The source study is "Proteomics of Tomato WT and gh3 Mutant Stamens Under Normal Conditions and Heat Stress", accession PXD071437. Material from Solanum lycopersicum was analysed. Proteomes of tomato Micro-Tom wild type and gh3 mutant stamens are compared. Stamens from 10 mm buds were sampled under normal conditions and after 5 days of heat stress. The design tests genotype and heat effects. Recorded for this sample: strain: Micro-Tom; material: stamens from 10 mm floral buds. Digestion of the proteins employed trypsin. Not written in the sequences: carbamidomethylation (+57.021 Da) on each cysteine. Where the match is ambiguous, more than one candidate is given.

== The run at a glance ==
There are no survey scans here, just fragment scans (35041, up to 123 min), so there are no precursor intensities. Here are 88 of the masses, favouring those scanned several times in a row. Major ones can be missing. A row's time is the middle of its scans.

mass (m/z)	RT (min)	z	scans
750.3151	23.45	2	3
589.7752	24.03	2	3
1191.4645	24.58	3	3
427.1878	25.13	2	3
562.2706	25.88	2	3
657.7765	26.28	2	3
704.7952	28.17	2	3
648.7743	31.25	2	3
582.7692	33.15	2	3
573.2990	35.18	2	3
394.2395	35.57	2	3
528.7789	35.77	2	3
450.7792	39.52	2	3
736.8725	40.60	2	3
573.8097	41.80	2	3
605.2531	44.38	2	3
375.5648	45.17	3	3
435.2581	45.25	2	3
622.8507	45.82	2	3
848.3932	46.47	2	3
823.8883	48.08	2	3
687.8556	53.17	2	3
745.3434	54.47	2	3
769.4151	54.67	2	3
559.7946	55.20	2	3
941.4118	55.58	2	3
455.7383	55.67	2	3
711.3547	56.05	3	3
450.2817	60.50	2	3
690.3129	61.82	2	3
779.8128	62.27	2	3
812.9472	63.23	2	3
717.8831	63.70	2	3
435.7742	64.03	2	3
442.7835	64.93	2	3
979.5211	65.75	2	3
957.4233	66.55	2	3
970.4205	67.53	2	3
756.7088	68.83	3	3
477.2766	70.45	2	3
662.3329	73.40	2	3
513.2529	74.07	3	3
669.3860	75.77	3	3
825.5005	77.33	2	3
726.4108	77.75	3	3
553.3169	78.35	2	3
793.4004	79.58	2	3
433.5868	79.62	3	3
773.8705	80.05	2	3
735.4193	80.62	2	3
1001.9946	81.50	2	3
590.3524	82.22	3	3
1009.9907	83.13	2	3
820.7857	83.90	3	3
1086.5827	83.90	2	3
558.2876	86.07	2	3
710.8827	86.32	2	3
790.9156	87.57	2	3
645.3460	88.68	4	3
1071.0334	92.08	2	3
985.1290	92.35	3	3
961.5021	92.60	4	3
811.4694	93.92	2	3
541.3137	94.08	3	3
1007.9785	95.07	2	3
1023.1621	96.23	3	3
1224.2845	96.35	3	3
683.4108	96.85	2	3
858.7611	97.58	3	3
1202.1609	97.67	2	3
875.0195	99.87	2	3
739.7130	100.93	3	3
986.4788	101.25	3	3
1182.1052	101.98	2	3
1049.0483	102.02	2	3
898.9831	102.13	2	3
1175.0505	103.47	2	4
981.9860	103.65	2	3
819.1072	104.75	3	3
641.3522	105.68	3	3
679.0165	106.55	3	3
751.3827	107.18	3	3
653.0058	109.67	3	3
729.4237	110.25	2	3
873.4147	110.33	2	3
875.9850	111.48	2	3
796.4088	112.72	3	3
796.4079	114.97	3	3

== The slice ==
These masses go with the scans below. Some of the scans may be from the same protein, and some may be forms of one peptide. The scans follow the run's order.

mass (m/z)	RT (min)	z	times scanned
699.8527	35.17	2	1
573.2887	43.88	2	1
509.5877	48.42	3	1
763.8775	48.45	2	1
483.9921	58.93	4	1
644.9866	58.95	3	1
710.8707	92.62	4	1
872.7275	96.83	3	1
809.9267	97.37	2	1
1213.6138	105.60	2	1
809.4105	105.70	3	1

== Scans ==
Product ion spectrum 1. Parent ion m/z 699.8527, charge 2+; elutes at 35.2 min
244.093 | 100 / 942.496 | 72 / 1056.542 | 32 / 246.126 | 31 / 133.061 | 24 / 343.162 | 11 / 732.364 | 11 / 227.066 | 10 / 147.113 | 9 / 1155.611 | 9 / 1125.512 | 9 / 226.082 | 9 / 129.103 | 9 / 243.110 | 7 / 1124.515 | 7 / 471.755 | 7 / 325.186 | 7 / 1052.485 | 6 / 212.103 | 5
Peak identities: y1 (147.113), y6 (732.364), y8 (942.496), y8 2+ (471.755), y9 (1056.542), y10 (1155.611), b2 (244.093), b3 (343.162), y1-H2O (129.103), b2-H2O (226.082), b2-NH3 (227.066), int NP (212.103), int NQ (243.110), int NPL (325.186)
Top hit: DQVNPLNQNTQK
Certainty: 0.99
Source protein: MSP domain-containing protein (LOC101251624, A0A3Q7EMK1)

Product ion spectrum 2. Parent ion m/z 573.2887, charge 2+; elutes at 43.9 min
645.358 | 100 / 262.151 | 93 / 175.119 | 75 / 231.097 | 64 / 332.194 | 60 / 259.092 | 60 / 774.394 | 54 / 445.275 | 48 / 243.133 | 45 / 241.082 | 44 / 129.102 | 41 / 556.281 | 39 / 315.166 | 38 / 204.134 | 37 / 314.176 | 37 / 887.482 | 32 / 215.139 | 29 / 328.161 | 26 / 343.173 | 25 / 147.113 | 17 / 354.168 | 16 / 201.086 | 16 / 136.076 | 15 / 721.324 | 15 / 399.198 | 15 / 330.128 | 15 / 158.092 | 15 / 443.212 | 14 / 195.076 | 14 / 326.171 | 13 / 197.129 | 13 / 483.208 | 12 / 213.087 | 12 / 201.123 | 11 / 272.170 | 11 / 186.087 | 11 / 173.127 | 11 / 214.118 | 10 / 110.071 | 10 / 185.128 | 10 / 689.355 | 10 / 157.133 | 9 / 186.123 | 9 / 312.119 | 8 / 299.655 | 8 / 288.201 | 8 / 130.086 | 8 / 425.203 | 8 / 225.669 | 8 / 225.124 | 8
Peak identities: y1 (147.113), y2 (204.134), y3 (332.194), y4 (445.275), y6 (645.358), y7 (774.394), y8 (887.482), b2 (259.092), y1-H2O (129.102), y1-NH3 (130.086), y2-H2O (186.123), y3-NH3 (315.166), y6-H2O 2+ (314.176), b2-H2O (241.082), b3-H2O (354.168), b4-H2O (483.208), a2 (231.097), int QG-CO (158.092), int QG (186.087), int EA (201.086), int EL-CO (215.139), int EL-H2O (225.124), int EL (243.133), int EAE-H2O (312.119), int EAE (330.128), int ELEA (443.212)
Top hit: EELEAEIQGK
Certainty: 0.99
Source protein: Uncharacterized protein (LOC101267245, A0A3Q7GWM7)

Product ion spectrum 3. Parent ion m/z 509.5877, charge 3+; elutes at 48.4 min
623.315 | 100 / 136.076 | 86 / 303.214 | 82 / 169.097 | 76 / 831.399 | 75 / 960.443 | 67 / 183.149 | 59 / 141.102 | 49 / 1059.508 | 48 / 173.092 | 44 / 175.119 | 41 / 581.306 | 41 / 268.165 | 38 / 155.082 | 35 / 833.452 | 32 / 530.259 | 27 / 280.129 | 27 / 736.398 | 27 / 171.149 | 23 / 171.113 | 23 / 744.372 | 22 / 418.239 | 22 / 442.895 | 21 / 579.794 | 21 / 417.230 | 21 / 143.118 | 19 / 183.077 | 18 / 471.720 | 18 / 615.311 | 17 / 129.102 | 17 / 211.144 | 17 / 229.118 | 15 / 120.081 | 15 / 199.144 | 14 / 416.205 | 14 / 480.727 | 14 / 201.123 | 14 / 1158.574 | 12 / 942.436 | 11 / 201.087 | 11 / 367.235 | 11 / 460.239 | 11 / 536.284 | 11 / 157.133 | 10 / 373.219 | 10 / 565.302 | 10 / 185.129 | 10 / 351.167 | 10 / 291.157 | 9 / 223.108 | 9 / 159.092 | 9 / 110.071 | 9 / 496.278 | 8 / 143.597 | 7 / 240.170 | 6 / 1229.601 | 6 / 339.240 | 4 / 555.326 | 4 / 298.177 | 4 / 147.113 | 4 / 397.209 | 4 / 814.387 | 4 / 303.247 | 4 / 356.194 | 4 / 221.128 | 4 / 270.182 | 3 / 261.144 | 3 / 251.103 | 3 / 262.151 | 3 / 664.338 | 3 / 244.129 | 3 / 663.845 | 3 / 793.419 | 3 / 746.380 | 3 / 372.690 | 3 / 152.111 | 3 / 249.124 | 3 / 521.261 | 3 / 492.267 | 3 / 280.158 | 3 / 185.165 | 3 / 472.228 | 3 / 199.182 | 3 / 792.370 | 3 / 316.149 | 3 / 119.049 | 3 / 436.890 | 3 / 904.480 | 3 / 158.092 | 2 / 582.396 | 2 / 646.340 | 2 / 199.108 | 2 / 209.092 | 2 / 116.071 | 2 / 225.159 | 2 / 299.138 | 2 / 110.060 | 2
Peak identities: y1 (175.119), y2 (303.214), y2 2+ (152.111), y3 (418.239), y4 (581.306), y4 2+ (291.157), y5 (744.372), y5 2+ (372.690), y6 (831.399), y6 2+ (416.205), y7 (960.443), y7 2+ (480.727), y8 (1059.508), y8 2+ (530.259), y9 (1158.574), y9 2+ (579.794), y10 (1229.601), y10 2+ (615.311), y11 2+ (663.845), y11 3+ (442.895), b2 (201.087), y1-NH3 (158.092), y2-NH3 2+ (143.597), y7-H2O (942.436), y7-H2O 2+ (471.720), y8-H2O 2+ (521.261), b2-H2O (183.077), b3-H2O (280.129), b4-H2O (351.167), a2 (173.092), int AP-CO (141.102), int AV-CO (143.118), int AP (169.097), int AV (171.113), int VV-CO (171.149), int VV (199.144), int VE-CO (201.123), int SY-CO (223.108), int VE (229.118), int DK (244.129), int SY (251.103), int PAV (268.165), int AVV (270.182), int VES (316.149), int PAVV (367.235), int PAVVE (496.278), imm Y (136.076)
Top hit: EAPAVVESYYDKR
Certainty: 0.99
Source protein: Uncharacterized protein (LOC101267245, A0A3Q7GWM7)

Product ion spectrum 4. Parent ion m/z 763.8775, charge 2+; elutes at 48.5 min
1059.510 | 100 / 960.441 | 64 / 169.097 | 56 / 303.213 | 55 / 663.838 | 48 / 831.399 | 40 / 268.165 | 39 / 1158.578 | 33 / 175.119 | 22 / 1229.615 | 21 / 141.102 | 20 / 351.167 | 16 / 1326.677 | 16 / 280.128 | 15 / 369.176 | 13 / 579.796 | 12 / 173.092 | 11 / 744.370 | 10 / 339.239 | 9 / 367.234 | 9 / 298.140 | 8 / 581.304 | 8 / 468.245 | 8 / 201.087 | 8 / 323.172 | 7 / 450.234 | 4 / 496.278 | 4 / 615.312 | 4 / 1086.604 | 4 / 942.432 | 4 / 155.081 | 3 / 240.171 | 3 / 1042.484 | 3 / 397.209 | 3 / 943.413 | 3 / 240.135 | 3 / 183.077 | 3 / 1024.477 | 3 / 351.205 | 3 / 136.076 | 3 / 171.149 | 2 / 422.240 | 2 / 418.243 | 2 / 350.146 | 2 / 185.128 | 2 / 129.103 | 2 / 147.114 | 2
Same neutral mass as scan 3, at another charge and at about the same time. The peaks in common include scan 3's y6, y7, y8, y9, y9 2+, y10, y10 2+ and y11 2+.
Peak identities: y1 (175.119), y2 (303.213), y3 (418.243), y4 (581.304), y5 (744.370), y6 (831.399), y7 (960.441), y8 (1059.510), y9 (1158.578), y9 2+ (579.796), y10 (1229.615), y10 2+ (615.312), y11 (1326.677), y11 2+ (663.838), b2 (201.087), b3 (298.140), b4 (369.176), b5 (468.245), y7-H2O (942.432), y7-NH3 (943.413), y8-NH3 (1042.484), b2-H2O (183.077), b3-H2O (280.128), b4-H2O (351.167), b5-H2O (450.234), a2 (173.092), int AP-CO (141.102), int AP (169.097), int APA (240.135), int PAV (268.165), int PAVV (367.234), int PAVVE (496.278), imm Y (136.076)
Top hit: EAPAVVESYYDKR
Certainty: 0.99
Source protein: Uncharacterized protein (LOC101267245, A0A3Q7GWM7)

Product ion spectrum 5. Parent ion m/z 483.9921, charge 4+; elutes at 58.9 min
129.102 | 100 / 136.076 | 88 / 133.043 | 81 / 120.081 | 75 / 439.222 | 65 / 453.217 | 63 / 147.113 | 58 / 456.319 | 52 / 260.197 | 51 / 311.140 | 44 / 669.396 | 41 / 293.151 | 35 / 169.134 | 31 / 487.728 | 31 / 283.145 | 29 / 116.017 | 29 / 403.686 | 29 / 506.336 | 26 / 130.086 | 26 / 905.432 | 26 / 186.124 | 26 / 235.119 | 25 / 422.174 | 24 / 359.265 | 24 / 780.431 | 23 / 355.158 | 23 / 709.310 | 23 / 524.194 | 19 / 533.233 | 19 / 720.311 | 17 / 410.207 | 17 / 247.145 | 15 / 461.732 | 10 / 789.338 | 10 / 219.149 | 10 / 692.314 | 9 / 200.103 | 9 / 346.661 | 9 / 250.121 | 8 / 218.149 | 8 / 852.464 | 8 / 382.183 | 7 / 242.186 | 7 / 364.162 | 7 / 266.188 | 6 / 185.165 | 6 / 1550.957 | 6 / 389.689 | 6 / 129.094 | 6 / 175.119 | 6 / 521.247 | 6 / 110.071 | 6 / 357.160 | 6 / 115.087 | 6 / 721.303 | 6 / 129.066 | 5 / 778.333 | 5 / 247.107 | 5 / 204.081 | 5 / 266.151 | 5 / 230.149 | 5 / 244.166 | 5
Peak identities: y1 (147.113), y2 (260.197), y3 (359.265), y4 (506.336), y5 (669.396), b2 (186.124), b6 (709.310), b6 2+ (355.158), b7 2+ (403.686), b8 (905.432), b8 2+ (453.217), b9 2+ (533.233), y1-H2O (129.102), y1-NH3 (130.086), y2-H2O (242.186), y6-NH3 (780.431), b3-NH3 (266.151), b7-NH3 (789.338), int AQ (200.103), int FV-CO (219.149), int PH (235.119), int FV (247.145), int YF-CO (283.145), int YF (311.140), int CPV (357.160), int PHE (364.162), int YFV (410.207), int PHEC (524.194), int PHECPV (720.311), imm H (110.071), imm F (120.081), imm C(cam) (133.043), imm Y (136.076)
Top hit: GKPHECPVCAQYFVLK
Certainty: 0.99
Source protein: Uncharacterized protein (LOC101267245, A0A3Q7GWM7)

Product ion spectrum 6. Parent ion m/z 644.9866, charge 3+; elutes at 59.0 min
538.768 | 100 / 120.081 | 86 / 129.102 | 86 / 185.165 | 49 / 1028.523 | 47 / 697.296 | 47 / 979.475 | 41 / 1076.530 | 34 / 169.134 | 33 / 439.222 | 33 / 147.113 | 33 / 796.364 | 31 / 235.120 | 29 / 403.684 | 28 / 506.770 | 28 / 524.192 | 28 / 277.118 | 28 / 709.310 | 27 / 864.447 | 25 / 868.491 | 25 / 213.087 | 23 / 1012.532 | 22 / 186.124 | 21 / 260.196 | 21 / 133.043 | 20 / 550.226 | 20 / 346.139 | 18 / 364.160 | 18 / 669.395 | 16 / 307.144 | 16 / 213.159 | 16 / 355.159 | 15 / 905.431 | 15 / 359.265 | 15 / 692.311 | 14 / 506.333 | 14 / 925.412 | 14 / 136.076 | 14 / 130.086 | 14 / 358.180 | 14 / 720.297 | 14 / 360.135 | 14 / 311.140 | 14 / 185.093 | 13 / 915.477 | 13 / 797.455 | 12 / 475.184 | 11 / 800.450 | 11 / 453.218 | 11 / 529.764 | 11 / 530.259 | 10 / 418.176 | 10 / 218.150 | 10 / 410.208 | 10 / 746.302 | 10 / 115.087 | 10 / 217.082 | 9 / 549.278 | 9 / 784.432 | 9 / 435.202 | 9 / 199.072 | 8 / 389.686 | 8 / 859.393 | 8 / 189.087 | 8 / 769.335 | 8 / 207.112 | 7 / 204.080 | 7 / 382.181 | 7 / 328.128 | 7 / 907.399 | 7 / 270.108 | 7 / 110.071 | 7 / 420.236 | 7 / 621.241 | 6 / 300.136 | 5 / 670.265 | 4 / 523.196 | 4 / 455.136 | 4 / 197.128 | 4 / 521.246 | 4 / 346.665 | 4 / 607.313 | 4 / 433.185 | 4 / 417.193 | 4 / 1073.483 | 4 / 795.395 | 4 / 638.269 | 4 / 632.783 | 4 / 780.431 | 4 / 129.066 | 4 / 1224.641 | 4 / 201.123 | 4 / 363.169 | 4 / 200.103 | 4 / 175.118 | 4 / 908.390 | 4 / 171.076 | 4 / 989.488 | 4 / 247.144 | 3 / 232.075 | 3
Same neutral mass as scan 5, in a different charge state and at about the same time. The peaks in common include that scan's b7 2+, b8, b8 2+, y1, y2, y3, y4 and y5.
Peak identities: y1 (147.113), y2 (260.196), y3 (359.265), y4 (506.333), y5 (669.395), y6 (797.455), y7 (868.491), y8 (1028.523), y10 (1224.641), b2 (186.124), b4 (420.236), b5 (549.278), b6 (709.310), b6 2+ (355.159), b7 2+ (403.684), b8 (905.431), b8 2+ (453.218), b11 2+ (632.783), y1-H2O (129.102), y1-NH3 (130.086), y6-NH3 (780.431), int CAQ (360.135), int AQY (363.169), int PHE (364.160), int YFV (410.208), int CAQY (523.196), int PHEC (524.192), int PHECP (621.241), imm H (110.071), imm F (120.081), imm C(cam) (133.043), imm Y (136.076)
Top hit: GKPHECPVCAQYFVLK
Certainty: 0.99
Source protein: Uncharacterized protein (LOC101267245, A0A3Q7GWM7)

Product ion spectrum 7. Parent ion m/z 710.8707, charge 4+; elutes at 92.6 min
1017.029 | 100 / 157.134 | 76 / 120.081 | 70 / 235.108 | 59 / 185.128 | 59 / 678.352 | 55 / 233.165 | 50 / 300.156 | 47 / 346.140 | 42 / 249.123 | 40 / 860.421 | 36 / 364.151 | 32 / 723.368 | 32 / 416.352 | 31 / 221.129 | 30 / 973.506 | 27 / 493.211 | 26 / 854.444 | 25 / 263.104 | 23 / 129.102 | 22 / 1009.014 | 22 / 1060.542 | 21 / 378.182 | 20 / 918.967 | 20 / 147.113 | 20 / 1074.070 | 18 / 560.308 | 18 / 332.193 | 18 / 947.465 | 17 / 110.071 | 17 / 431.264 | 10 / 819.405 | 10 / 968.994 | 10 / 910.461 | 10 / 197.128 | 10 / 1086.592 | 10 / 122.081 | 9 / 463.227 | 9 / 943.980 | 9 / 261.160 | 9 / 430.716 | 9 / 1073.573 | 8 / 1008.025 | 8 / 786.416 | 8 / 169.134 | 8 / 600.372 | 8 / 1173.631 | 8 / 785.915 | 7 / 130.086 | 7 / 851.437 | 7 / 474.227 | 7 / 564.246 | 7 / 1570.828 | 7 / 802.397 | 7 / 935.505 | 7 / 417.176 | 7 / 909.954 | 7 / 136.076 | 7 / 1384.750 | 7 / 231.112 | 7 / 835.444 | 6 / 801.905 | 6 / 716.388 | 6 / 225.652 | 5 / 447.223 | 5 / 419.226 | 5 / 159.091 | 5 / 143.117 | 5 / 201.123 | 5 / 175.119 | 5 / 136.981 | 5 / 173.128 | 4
Peak identities: y1 (147.113), y3 (332.193), y4 (431.264), y5 (560.308), y6 (723.368), y7 (860.421), y7 2+ (430.716), y8 (973.506), y9 (1086.592), y12 (1384.750), y14 (1570.828), y14 2+ (785.915), y15 2+ (854.444), y16 2+ (918.967), y18 2+ (1017.029), y18 3+ (678.352), y19 2+ (1073.573), b2 (185.128), b3 (300.156), b4 (447.223), y1-H2O (129.102), y1-NH3 (130.086), y16-H2O 2+ (909.954), y16-NH3 2+ (910.461), y18-H2O 2+ (1008.025), a2 (157.134), a4 (419.226), int PV-CO (169.134), int PV (197.128), int FT-CO (221.129), int FT-H2O (231.112), int FI-CO (233.165), int DF-CO (235.108), int FT (249.123), int FI (261.160), int DF (263.104), int DFT-H2O (346.140), int DFT (364.151), int PVEH (463.227), imm H (110.071), imm F (120.081), imm Y (136.076), y14 2+ isotope (786.416), y19 2+ isotope (1074.070)
Top hit: IADFTFIPVEHGEGLQILHYEVGQK
Certainty: 0.99
Source protein: procollagen-proline 4-dioxygenase (LOC101245118, A0A3Q7F6M0)

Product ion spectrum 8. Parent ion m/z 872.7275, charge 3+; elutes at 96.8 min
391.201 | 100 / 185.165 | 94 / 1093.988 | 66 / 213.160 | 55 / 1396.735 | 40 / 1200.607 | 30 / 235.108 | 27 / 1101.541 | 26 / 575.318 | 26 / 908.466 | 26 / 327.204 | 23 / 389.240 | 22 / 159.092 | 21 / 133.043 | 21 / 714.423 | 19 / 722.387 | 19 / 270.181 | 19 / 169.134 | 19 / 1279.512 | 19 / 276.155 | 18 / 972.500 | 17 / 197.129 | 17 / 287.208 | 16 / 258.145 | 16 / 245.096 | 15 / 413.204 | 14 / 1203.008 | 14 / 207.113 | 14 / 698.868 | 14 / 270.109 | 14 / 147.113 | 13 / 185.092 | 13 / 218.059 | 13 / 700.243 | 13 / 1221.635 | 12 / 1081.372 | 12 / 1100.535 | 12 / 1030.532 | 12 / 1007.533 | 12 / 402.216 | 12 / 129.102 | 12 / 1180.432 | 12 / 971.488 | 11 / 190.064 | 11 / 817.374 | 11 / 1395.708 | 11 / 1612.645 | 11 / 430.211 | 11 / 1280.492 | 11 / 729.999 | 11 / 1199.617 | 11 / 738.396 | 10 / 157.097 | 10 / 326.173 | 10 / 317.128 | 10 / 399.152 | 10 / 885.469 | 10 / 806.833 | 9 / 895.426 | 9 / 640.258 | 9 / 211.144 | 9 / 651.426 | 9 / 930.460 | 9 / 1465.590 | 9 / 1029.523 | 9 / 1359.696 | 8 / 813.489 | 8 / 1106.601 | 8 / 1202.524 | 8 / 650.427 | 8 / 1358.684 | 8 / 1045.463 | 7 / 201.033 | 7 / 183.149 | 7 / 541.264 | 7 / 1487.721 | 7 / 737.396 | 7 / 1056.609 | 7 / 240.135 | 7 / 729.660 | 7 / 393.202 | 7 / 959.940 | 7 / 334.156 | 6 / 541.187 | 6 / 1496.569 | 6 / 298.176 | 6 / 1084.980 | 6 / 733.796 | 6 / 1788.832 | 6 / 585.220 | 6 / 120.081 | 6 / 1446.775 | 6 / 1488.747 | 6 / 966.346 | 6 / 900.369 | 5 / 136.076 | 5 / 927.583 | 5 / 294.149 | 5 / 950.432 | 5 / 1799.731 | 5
Peak identities: y1 (147.113), y2 (276.155), y3 (389.240), y4 (575.318), y5 (722.387), y6 (908.466), y7 (1007.533), y8 (1106.601), y9 (1221.635), y10 (1358.684), y11 (1487.721), y14 (1788.832), y17 2+ (1045.463), y18 2+ (1093.988), y20 2+ (1202.524), b2 (213.160), b3 (270.181), b4 (430.211), y1-H2O (129.102), y2-H2O (258.145), y15-H2O 2+ (950.432), y18-H2O 2+ (1084.980), a2 (185.165), a4 (402.216), int PGD (270.109), int VGC (317.128), int PGDE (399.152), imm F (120.081), imm C(cam) (133.043), imm W (159.092), y10 isotope (1359.696)
Top hit: IVGCPGDEGEDEHDVVWFWLEK
Certainty: 0.99
Source protein: Uncharacterized protein (LOC101267245, A0A3Q7GWM7)

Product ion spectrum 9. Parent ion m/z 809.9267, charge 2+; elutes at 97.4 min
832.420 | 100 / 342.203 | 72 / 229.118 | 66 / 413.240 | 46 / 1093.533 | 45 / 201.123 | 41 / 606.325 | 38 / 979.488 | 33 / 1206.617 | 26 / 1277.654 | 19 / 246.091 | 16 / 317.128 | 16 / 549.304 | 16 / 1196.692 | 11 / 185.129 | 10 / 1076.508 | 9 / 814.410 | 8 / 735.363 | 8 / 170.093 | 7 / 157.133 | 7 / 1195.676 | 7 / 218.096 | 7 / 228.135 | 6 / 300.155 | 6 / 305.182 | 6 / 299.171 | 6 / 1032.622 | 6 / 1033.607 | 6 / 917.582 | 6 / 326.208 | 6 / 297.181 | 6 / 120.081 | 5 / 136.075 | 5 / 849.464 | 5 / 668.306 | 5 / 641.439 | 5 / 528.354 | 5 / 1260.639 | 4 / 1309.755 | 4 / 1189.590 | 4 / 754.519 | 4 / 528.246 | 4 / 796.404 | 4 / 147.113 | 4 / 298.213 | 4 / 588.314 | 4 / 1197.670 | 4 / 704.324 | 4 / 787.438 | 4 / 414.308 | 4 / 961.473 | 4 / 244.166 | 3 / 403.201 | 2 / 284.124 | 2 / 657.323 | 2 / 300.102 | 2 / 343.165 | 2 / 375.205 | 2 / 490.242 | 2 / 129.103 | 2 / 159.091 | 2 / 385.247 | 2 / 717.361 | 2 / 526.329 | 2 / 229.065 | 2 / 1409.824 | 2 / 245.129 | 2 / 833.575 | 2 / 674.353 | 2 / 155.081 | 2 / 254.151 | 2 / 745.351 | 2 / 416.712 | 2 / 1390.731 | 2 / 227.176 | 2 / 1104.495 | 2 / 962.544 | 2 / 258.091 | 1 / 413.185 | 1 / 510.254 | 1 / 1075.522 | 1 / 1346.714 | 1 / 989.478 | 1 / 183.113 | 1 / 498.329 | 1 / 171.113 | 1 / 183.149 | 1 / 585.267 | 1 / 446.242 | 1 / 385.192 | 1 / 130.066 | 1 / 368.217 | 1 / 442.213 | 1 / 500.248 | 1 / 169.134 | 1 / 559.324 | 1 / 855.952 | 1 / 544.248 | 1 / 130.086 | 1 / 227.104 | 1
Peak identities: y1 (147.113), y3 (305.182), y5 (549.304), y6 (606.325), y7 (735.363), y8 (832.420), y8 2+ (416.712), y9 (979.488), y10 (1093.533), y11 (1206.617), y12 (1277.654), y13 (1390.731), b2 (229.118), b3 (342.203), b4 (413.240), b5 (526.329), b7 (787.438), y1-H2O (129.103), y1-NH3 (130.086), y6-H2O (588.314), y7-H2O (717.361), y8-H2O (814.410), y9-H2O (961.473), y10-H2O (1075.522), y10-NH3 (1076.508), y11-NH3 (1189.590), a2 (201.123), a4 (385.247), a5 (498.329), int GP (155.081), int LA-CO (157.133), int LA (185.129), int PE (227.104), int LL (227.176), int IN (228.135), int FP (245.129), int PEG (284.124), int LLA (298.213), int AIN (299.171), int INF (375.205), int AINF (446.242), int PEGPF (528.246), int PEGPFG (585.267), imm F (120.081)
Top hit: DLLAINFPEGPFGTK
Certainty: 0.99
Source protein: Uncharacterized protein (LOC101267245, A0A3Q7GWM7)

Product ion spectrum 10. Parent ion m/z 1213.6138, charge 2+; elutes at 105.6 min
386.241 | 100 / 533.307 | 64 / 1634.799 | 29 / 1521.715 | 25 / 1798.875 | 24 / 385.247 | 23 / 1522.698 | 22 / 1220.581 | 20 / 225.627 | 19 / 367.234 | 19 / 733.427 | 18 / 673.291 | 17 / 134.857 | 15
Peak identities: y4 (386.241), y5 (533.307), y7 (733.427), y12 (1220.581), y15 (1521.715), y16 (1634.799), b4 (385.247), b4-H2O (367.234)
Top hit: IATVLMYLSDVDEGGETVFPAAK
Certainty: 0.90
Source protein: procollagen-proline 4-dioxygenase (LOC101245118, A0A3Q7F6M0)

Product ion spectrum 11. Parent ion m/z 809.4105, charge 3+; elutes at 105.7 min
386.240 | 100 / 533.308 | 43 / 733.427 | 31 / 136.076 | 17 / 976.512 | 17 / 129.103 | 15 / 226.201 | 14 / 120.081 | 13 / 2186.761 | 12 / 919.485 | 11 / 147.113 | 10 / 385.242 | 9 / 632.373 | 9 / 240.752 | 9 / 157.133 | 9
The same neutral mass as scan 10, at another charge and at about the same time. Shared peaks include scan 10's b4, y4, y5 and y7.
Peak identities: y1 (147.113), y4 (386.240), y5 (533.308), y6 (632.373), y7 (733.427), y9 (919.485), y10 (976.512), b4 (385.242), y1-H2O (129.103), a2 (157.133), imm F (120.081), imm Y (136.076)
Top hit: IATVLMYLSDVDEGGETVFPAAK
Certainty: 0.90
Source protein: procollagen-proline 4-dioxygenase (LOC101245118, A0A3Q7F6M0)

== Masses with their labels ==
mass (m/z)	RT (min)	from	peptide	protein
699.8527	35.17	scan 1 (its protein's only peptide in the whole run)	DQVNPLNQNTQK	MSP domain-containing protein (A0A3Q7EMK1) (rests on one peptide)
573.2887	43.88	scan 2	EELEAEIQGK	Uncharacterized protein (A0A3Q7GWM7)
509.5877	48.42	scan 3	EAPAVVESYYDKR	Uncharacterized protein (A0A3Q7GWM7)
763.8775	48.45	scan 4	EAPAVVESYYDKR	Uncharacterized protein (A0A3Q7GWM7)
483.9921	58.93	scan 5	GKPHECPVCAQYFVLK	Uncharacterized protein (A0A3Q7GWM7)
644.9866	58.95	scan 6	GKPHECPVCAQYFVLK	Uncharacterized protein (A0A3Q7GWM7)
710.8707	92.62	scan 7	IADFTFIPVEHGEGLQILHYEVGQK	procollagen-proline 4-dioxygenase (A0A3Q7F6M0)
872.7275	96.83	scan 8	IVGCPGDEGEDEHDVVWFWLEK	Uncharacterized protein (A0A3Q7GWM7)
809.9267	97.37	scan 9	DLLAINFPEGPFGTK	Uncharacterized protein (A0A3Q7GWM7)
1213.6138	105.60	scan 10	IATVLMYLSDVDEGGETVFPAAK	procollagen-proline 4-dioxygenase (A0A3Q7F6M0)
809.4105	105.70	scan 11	IATVLMYLSDVDEGGETVFPAAK	procollagen-proline 4-dioxygenase (A0A3Q7F6M0)

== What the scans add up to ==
- Scans 2, 3, 4, 5, 6, 8 and 9: 5 peptides of Uncharacterized protein (LOC101267245, A0A3Q7GWM7). These scans cover residues 72-147 of its 165 residues.
- Scans 7, 10 and 11: 2 peptides of procollagen-proline 4-dioxygenase (LOC101245118, A0A3Q7F6M0). These scans cover residues 149-173 and 194-216 of its 287 residues.